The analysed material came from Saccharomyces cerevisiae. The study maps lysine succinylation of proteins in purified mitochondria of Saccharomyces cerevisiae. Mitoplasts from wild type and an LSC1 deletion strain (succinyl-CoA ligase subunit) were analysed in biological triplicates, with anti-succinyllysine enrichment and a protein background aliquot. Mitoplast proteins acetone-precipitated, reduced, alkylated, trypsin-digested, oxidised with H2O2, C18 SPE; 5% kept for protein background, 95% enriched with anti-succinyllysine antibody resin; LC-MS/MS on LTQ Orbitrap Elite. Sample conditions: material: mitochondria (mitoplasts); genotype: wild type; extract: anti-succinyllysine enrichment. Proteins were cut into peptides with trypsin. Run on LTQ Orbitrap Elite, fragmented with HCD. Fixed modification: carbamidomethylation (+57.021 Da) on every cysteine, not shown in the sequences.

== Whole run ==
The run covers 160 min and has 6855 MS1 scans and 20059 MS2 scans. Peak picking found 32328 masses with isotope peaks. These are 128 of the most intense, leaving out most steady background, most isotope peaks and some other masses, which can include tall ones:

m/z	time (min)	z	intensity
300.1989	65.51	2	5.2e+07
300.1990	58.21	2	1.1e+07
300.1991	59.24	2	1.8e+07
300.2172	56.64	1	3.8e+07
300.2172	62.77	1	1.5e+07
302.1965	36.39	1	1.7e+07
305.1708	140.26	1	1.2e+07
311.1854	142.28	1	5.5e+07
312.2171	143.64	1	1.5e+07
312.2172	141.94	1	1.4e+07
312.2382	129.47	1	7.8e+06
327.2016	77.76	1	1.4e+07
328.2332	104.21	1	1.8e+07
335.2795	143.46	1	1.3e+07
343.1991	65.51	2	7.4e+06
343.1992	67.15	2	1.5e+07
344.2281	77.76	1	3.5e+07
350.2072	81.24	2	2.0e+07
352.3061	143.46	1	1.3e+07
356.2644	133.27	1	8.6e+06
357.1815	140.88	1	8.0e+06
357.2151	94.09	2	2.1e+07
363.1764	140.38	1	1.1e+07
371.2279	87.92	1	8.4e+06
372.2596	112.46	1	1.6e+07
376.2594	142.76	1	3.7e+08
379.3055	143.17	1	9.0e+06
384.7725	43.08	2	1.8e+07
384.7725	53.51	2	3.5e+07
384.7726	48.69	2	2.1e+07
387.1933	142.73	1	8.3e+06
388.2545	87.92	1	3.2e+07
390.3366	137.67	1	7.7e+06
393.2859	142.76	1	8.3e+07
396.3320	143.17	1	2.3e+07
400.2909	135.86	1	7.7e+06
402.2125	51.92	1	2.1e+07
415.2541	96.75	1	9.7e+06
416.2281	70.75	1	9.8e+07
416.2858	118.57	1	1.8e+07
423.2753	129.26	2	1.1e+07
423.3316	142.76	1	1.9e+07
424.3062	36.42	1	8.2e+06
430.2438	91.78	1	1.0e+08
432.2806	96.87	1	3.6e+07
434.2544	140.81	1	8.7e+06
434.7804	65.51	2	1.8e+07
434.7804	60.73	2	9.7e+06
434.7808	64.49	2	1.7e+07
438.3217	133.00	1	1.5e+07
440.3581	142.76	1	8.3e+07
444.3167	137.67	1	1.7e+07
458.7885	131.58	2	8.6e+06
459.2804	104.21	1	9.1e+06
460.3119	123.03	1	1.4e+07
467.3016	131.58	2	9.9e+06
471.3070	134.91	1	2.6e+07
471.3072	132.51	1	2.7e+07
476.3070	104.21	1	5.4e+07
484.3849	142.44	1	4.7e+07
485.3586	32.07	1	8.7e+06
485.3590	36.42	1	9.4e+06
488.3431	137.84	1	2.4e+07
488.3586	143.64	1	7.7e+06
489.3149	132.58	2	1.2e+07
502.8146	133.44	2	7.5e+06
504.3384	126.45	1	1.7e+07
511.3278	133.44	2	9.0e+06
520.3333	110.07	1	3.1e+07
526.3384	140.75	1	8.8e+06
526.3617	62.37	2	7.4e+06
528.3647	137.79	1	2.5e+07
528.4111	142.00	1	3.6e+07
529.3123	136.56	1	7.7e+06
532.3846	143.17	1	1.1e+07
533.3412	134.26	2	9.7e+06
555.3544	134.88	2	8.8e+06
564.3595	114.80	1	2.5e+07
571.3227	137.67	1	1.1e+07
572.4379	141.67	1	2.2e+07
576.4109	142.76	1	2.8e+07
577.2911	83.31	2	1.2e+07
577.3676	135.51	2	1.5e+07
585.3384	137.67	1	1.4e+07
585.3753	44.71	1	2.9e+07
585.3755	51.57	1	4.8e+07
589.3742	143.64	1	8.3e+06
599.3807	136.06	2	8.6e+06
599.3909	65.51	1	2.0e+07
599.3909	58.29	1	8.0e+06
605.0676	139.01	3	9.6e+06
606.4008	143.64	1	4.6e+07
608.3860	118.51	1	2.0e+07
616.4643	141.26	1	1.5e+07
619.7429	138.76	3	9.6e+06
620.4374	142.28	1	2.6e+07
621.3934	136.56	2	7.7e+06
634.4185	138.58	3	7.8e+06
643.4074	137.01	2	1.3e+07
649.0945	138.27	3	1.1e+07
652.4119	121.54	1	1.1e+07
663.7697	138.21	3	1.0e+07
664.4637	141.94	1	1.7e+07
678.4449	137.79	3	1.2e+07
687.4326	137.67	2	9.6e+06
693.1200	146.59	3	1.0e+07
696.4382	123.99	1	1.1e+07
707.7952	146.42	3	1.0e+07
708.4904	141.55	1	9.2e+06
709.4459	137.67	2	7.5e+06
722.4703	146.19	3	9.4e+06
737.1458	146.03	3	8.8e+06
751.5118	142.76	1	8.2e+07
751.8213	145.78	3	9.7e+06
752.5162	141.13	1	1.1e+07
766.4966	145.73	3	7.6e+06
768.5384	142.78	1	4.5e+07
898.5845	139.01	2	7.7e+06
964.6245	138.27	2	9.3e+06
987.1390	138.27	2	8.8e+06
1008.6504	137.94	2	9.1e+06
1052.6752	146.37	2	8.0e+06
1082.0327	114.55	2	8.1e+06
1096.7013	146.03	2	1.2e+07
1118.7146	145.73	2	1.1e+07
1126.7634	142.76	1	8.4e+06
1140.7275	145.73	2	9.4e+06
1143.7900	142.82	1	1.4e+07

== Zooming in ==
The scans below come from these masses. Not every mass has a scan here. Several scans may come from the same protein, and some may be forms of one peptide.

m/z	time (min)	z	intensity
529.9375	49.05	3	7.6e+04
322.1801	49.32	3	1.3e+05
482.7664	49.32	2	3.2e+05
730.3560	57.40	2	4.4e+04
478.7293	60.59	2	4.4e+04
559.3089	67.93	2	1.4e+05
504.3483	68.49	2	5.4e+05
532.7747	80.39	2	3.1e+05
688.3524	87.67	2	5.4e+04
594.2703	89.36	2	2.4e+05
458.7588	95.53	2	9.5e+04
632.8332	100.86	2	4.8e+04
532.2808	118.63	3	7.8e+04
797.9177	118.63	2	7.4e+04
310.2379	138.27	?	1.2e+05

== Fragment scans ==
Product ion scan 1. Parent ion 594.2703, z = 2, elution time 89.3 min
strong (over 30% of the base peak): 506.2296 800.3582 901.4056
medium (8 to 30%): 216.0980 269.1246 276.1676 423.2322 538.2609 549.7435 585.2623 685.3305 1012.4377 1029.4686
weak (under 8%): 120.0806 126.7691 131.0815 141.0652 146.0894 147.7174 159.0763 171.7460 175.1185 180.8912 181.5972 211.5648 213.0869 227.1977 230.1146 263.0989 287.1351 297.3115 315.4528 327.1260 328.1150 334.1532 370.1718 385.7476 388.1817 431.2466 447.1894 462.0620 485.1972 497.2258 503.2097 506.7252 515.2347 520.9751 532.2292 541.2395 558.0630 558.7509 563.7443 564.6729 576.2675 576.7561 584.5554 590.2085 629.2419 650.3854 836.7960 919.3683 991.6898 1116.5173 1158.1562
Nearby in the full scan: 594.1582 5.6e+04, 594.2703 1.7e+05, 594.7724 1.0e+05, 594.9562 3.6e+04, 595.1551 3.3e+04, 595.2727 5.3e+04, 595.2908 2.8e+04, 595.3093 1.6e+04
ID: ASQTDFDFTR (confident)
What each peak is:
* 175.12 = y1
* 276.17 = y2
* 423.23 = y3
* 538.26 = y4
* 685.33 = y5
* 800.36 = y6
* 901.41 = y7
* 1029.47 = y8
* 515.23 = y8^2+
* 558.75 = y9^2+
* 159.08 = b2
* 287.14 = b3
* 388.18 = b4
* 503.21 = b5
* 1012.44 = y8-NH3
* 506.23 = y8-H2O^2+
* 506.73 = y8-NH3^2+
* 549.74 = y9-H2O^2+
* 141.07 = b2-H2O
* 269.12 = b3-H2O
* 370.17 = b4-H2O
* 485.20 = b5-H2O
* 131.08 = a2
* 585.26 = precursor-H2O^2+
* 216.10 = internal SQ
* 230.11 = internal QT
* 120.08 = immonium F

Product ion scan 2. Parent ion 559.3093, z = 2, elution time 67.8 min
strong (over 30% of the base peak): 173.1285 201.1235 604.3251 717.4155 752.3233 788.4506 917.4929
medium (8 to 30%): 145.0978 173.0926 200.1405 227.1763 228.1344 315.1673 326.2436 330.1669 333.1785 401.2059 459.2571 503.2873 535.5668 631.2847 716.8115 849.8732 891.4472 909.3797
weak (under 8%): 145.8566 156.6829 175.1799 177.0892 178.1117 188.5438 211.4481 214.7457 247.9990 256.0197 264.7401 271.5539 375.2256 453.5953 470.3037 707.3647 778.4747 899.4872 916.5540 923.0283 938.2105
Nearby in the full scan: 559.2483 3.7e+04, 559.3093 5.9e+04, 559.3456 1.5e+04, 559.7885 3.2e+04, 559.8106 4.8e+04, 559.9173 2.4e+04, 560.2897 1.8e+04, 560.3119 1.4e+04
ID: TVEALTGAKK(+100.02) (possible) / TVEALTGAK(+100.02)K (possible)
What each peak is (best match):
* 375.23 = y2
* 503.29 = y4
* 604.33 = y5
* 717.42 = y6
* 788.45 = y7
* 917.49 = y8
* 459.26 = y8^2+
* 201.12 = b2
* 330.17 = b3
* 401.21 = b4
* 899.49 = y8-H2O
* 173.13 = a2
* 200.14 = internal AK

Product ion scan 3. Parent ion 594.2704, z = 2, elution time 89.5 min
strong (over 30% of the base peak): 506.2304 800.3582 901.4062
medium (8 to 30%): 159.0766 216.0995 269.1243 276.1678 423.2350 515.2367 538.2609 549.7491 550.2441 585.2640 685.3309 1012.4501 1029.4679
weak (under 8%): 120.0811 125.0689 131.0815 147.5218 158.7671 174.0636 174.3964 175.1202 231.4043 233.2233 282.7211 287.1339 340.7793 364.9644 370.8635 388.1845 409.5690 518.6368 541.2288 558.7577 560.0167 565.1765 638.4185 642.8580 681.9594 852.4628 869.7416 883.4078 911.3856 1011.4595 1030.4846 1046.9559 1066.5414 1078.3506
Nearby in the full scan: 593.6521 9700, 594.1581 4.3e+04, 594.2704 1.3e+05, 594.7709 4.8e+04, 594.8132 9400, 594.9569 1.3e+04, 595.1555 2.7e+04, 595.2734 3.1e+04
Same precursor as scan 1 and at about the same time. The peaks in common include that scan's y3, y4, y5, y6, y7, y8, y8^2+ and y9^2+.
ID: ASQTDFDFTR (confident)
What each peak is:
* 175.12 = y1
* 276.17 = y2
* 423.24 = y3
* 538.26 = y4
* 685.33 = y5
* 800.36 = y6
* 901.41 = y7
* 1029.47 = y8
* 515.24 = y8^2+
* 558.76 = y9^2+
* 159.08 = b2
* 287.13 = b3
* 388.18 = b4
* 883.41 = y7-H2O
* 1011.46 = y8-H2O
* 1012.45 = y8-NH3
* 506.23 = y8-H2O^2+
* 549.75 = y9-H2O^2+
* 550.24 = y9-NH3^2+
* 269.12 = b3-H2O
* 131.08 = a2
* 585.26 = precursor-H2O^2+
* 216.10 = internal SQ
* 120.08 = immonium F

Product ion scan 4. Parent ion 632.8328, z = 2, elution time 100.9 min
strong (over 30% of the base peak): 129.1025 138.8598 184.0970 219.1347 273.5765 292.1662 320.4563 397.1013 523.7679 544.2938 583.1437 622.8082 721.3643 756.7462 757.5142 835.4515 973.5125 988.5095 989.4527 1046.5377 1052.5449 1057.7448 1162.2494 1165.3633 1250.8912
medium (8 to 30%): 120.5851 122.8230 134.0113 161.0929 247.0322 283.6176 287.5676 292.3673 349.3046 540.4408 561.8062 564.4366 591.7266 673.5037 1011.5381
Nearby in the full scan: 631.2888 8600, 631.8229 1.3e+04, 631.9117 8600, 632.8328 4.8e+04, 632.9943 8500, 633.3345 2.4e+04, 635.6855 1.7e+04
ID: YKPFNAPK(+100.02)LS (unlikely)
What each peak is:
* 219.13 = y2
* 544.29 = y4
* 973.51 = y8
* 292.17 = b2
* 721.36 = b6
* 1046.54 = b8
* 523.77 = b8^2+

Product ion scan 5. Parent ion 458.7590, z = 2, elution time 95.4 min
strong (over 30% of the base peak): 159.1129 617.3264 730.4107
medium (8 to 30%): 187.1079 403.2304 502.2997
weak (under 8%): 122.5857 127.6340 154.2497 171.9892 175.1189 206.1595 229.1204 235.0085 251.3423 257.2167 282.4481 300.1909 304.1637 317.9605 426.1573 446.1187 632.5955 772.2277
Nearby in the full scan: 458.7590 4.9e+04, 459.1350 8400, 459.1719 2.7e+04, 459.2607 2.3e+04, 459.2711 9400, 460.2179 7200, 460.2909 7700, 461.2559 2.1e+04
ID: SVLDVVER (confident)
What each peak is:
* 175.12 = y1
* 304.16 = y2
* 403.23 = y3
* 502.30 = y4
* 617.33 = y5
* 730.41 = y6
* 187.11 = b2
* 300.19 = b3
* 159.11 = a2
* 229.12 = internal LD

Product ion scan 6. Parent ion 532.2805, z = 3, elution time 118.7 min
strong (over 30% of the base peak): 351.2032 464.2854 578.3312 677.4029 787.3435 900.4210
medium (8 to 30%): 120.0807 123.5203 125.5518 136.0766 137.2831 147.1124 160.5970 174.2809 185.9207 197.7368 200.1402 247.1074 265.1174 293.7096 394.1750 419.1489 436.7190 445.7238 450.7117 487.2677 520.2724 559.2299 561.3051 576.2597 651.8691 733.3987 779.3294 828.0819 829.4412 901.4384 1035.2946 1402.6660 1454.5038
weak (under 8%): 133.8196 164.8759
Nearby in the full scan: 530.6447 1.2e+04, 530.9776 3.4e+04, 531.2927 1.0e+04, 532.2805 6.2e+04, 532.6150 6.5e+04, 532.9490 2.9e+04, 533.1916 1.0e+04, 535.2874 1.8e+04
ID: EYFHK(+100.02)LVNIGFK (confident)
What each peak is:
* 147.11 = y1
* 351.20 = y3
* 464.29 = y4
* 578.33 = y5
* 677.40 = y6
* 651.87 = y10^2+
* 733.40 = y11^2+
* 561.31 = y5-NH3
* 559.23 = b4-H2O
* 787.34 = b5-H2O
* 394.18 = b5-H2O^2+
* 900.42 = b6-H2O
* 450.71 = b6-H2O^2+
* 265.12 = a2
* 120.08 = immonium F
* 136.08 = immonium Y

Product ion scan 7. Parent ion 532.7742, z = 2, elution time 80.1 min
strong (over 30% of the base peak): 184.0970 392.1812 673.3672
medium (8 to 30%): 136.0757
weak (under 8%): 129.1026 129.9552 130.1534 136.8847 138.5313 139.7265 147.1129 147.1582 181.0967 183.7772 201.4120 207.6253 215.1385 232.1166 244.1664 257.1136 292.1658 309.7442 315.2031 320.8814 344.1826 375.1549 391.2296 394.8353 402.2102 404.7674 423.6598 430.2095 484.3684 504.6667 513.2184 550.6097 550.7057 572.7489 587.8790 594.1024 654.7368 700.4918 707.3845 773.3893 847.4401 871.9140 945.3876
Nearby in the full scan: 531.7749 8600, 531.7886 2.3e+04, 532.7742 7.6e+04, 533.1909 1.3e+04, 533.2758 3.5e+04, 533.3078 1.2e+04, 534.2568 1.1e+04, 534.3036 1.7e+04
ID: YK(+100.02)PFNAPK (probable)
What each peak is:
* 147.11 = y1
* 244.17 = y2
* 315.20 = y3
* 673.37 = y6
* 392.18 = b2
* 129.10 = y1-H2O
* 375.15 = b2-NH3
* 430.21 = internal PFNA
* 136.08 = immonium Y

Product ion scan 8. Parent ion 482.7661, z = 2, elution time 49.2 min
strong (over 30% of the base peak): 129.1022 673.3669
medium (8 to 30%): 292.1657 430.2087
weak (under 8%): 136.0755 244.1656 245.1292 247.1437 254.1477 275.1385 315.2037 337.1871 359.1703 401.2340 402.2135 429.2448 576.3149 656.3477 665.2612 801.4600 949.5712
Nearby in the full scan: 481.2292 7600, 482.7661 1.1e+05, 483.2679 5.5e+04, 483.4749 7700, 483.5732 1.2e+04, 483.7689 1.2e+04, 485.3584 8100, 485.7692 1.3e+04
Against scan 7, the neutral mass is about 100.02 Da lighter. The peaks in common include scan 7's y2, y3 and y6. Moved by the same mass: scan 7's b2 to 292.17.
ID: YKPFNAPK (confident)
What each peak is:
* 244.17 = y2
* 315.20 = y3
* 429.24 = y4
* 576.31 = y5
* 673.37 = y6
* 337.19 = y6^2+
* 801.46 = y7
* 401.23 = y7^2+
* 292.17 = b2
* 129.10 = y1-H2O
* 275.14 = b2-NH3
* 245.13 = internal PF
* 359.17 = internal PFN
* 430.21 = internal PFNA
* 136.08 = immonium Y

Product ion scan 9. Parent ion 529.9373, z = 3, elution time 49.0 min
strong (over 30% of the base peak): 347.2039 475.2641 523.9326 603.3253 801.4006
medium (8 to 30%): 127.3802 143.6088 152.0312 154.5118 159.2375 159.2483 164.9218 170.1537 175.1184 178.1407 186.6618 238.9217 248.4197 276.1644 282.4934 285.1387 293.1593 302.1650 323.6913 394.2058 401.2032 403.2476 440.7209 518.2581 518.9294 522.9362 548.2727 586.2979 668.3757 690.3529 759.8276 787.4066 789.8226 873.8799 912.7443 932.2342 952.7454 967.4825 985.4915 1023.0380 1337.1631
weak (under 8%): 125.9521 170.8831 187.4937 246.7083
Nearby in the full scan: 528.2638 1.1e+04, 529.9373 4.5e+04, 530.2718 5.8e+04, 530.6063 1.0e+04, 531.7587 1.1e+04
ID: KLTK(+100.02)DDPSQQATR (possible) / K(+100.02)LTKDDPSQQATR (possible)
What each peak is (best match):
* 175.12 = y1
* 276.16 = y2
* 347.20 = y3
* 475.26 = y4
* 603.33 = y5
* 302.17 = y5^2+
* 690.35 = y6
* 787.41 = y7
* 394.21 = y7^2+
* 801.40 = b6
* 401.20 = b6^2+
* 985.49 = b8
* 586.30 = y5-NH3
* 293.16 = y5-H2O^2+
* 440.72 = b7-H2O^2+
* 967.48 = b8-H2O
* 548.27 = b9-H2O^2+
* 523.93 = precursor-H2O^3+

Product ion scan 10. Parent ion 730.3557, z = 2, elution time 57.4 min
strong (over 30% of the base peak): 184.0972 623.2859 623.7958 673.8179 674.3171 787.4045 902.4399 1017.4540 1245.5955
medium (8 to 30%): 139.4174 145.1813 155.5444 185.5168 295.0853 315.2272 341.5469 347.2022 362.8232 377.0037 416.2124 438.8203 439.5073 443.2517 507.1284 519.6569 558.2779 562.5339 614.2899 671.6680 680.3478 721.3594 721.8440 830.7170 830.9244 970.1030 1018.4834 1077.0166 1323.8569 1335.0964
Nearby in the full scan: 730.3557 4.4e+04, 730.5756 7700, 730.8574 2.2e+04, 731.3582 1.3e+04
ID: LTK(+100.02)DDPSQQATR (confident)
What each peak is:
* 347.20 = y3
* 787.40 = y7
* 902.44 = y8
* 1017.45 = y9
* 1245.60 = y10
* 623.29 = y10^2+
* 673.82 = y11^2+
* 443.25 = b3
* 558.28 = b4
* 614.29 = y10-H2O^2+
* 721.36 = precursor-H2O^2+
* 721.84 = precursor-NH3^2+
* 674.32 = y11^2+ M+1

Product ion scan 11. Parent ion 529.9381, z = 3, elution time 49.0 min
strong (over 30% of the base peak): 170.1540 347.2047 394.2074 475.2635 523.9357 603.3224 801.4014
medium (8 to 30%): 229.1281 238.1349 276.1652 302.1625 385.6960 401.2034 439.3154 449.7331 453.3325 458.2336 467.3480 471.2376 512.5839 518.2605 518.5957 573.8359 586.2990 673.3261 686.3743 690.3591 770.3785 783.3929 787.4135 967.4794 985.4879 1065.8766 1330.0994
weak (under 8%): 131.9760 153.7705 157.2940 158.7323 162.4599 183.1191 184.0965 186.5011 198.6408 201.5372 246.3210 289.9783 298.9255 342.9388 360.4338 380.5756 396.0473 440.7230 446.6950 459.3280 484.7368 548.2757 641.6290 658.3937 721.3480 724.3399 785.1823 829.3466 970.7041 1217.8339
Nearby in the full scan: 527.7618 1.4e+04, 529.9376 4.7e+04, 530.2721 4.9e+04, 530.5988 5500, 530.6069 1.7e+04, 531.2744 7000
Relative to scan 10, this peptide measures about 128.10 Da heavier. The peaks in common include that scan's y3 and y7. Moved by the same mass: scan 10's b4 to 686.37 (b5 here).
ID: KLTK(+100.02)DDPSQQATR (possible) / K(+100.02)LTKDDPSQQATR (possible)
What each peak is (best match):
* 276.17 = y2
* 347.20 = y3
* 475.26 = y4
* 238.13 = y4^2+
* 603.32 = y5
* 302.16 = y5^2+
* 690.36 = y6
* 787.41 = y7
* 394.21 = y7^2+
* 686.37 = b5
* 801.40 = b6
* 401.20 = b6^2+
* 449.73 = b7^2+
* 985.49 = b8
* 458.23 = y4-NH3
* 229.13 = y4-H2O^2+
* 586.30 = y5-NH3
* 673.33 = y6-NH3
* 770.38 = y7-NH3
* 385.70 = y7-NH3^2+
* 721.35 = y12-H2O^2+
* 783.39 = b6-H2O
* 440.72 = b7-H2O^2+
* 967.48 = b8-H2O
* 484.74 = b8-NH3^2+
* 548.28 = b9-H2O^2+
* 523.94 = precursor-H2O^3+

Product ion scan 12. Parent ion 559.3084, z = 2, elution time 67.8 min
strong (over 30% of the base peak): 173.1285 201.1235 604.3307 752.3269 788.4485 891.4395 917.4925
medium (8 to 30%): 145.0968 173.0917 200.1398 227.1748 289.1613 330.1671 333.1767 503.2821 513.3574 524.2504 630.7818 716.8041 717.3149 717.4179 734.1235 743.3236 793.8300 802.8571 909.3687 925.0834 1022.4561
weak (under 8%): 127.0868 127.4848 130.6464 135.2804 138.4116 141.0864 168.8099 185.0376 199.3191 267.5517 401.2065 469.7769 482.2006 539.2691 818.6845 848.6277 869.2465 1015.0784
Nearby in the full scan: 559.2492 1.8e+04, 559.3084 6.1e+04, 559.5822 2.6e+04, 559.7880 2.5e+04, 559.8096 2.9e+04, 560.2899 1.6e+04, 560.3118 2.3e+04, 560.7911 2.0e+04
ID: TVEALTGAK(+100.02)K (possible) / TVEALTGAKK(+100.02) (possible)
What each peak is (best match):
* 503.28 = y4
* 604.33 = y5
* 717.42 = y6
* 788.45 = y7
* 917.49 = y8
* 201.12 = b2
* 330.17 = b3
* 401.21 = b4
* 173.13 = a2

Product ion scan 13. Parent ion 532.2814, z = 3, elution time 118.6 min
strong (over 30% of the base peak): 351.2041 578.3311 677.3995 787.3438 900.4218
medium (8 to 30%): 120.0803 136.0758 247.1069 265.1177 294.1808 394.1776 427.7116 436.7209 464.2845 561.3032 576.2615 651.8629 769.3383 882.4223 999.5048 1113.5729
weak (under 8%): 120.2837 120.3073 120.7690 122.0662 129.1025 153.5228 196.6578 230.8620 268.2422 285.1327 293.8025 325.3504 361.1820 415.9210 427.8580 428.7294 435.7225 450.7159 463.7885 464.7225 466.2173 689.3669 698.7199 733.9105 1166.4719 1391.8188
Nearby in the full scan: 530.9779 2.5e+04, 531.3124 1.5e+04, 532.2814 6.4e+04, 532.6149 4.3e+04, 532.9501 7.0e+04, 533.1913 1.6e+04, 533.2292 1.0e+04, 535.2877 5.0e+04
Same precursor as scan 6 and at about the same time. The peaks in common include that scan's y3, y4, y5, y6 and y10^2+.
ID: EYFHK(+100.02)LVNIGFK (confident)
What each peak is:
* 294.18 = y2
* 351.20 = y3
* 464.28 = y4
* 578.33 = y5
* 677.40 = y6
* 651.86 = y10^2+
* 129.10 = y1-H2O
* 561.30 = y5-NH3
* 787.34 = b5-H2O
* 394.18 = b5-H2O^2+
* 900.42 = b6-H2O
* 450.72 = b6-H2O^2+
* 999.50 = b7-H2O
* 265.12 = a2
* 285.13 = internal FH
* 120.08 = immonium F
* 136.08 = immonium Y

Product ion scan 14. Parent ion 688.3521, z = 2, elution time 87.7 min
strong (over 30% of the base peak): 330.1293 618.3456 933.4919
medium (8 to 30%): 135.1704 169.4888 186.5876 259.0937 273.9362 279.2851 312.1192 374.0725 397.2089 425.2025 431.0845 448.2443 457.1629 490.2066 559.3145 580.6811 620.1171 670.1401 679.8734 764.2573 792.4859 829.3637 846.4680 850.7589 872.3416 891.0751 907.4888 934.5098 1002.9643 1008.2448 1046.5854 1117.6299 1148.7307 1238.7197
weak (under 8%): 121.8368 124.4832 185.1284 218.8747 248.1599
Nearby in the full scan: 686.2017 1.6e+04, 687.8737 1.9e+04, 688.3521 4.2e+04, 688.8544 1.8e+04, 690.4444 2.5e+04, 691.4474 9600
ID: EEAISK(+100.02)AVEATK (confident)
What each peak is:
* 248.16 = y2
* 448.24 = y4
* 618.35 = y6
* 846.47 = y7
* 933.49 = y8
* 1046.59 = y9
* 1117.63 = y10
* 559.31 = y10^2+
* 259.09 = b2
* 330.13 = b3
* 312.12 = b3-H2O
* 425.20 = b4-H2O
* 185.13 = internal AI

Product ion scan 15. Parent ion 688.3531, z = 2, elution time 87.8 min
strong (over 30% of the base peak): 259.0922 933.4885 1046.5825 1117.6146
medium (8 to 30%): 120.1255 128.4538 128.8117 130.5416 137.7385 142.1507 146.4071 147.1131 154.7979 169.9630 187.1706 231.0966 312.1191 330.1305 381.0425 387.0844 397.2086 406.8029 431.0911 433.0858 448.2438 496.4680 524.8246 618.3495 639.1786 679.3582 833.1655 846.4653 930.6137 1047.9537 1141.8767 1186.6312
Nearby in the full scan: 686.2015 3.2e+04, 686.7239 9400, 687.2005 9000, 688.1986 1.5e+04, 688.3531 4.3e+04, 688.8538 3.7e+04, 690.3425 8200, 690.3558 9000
Same precursor as scan 14 and at about the same time. Shared peaks include scan 14's b2, b3, y4, y6, y7, y8, y9 and y10.
ID: EEAISK(+100.02)AVEATK (confident)
What each peak is:
* 147.11 = y1
* 448.24 = y4
* 618.35 = y6
* 846.47 = y7
* 933.49 = y8
* 1046.58 = y9
* 1117.61 = y10
* 259.09 = b2
* 330.13 = b3
* 312.12 = b3-H2O
* 231.10 = a2
* 679.36 = precursor-H2O^2+

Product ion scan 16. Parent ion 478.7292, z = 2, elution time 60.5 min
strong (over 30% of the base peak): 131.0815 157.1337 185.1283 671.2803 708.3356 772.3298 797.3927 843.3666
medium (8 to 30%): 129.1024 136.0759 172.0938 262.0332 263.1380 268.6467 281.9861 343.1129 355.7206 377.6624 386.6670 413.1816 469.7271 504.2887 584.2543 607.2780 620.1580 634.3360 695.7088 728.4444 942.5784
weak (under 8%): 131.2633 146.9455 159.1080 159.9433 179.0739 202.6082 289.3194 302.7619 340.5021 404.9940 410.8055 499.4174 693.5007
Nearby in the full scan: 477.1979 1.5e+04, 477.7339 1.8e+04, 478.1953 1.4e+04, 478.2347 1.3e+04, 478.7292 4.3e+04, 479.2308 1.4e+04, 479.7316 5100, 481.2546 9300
ID: LATSDM(+15.99)FR (confident)
What each peak is:
* 584.25 = y4
* 671.28 = y5
* 772.33 = y6
* 386.67 = y6^2+
* 843.37 = y7
* 185.13 = b2
* 708.34 = y6-CH4SO
* 377.66 = y6-H2O^2+
* 413.18 = y7-H2O^2+
* 157.13 = a2
* 469.73 = precursor-H2O^2+

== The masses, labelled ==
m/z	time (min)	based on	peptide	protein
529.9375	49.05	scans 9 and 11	KLTK(+100.02)DDPSQQATR (site uncertain)	LEU4 (or a close relative)
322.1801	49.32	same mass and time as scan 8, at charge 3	YKPFNAPK	LEU4
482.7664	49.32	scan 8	YKPFNAPK	LEU4
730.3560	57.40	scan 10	LTK(+100.02)DDPSQQATR	LEU4 (or a close relative)
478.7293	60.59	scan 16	LATSDM(+15.99)FR	LEU4 (or a close relative)
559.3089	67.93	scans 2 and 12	TVEALTGAKK(+100.02) (site uncertain)	LEU4
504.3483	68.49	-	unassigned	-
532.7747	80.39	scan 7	YK(+100.02)PFNAPK	LEU4
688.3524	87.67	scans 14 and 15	EEAISK(+100.02)AVEATK	LEU4 (or a close relative)
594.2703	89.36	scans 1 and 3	ASQTDFDFTR	LEU4 (or a close relative)
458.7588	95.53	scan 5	SVLDVVER	LEU4
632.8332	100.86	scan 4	YKPFNAPK(+100.02)LS (only a guess)	LEU4, if the peptide is right
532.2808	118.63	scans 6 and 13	EYFHK(+100.02)LVNIGFK	LEU4
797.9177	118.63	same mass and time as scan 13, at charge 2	EYFHK(+100.02)LVNIGFK	LEU4
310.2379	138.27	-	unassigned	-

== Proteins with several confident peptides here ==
- Scans 1, 2, 3, 5, 6, 7, 8, 9, 10, 11, 12, 13, 14, 15 and 16: 9 peptides of 2-isopropylmalate synthase (LEU4, P06208). These scans cover residues 39-46, 86-97, 106-115, 141-150, 157-164, 173-184, 188-200 and 337-344 of its 619 residues. 5 of the peptides could also come from a close relative. Scan 4 may belong here too.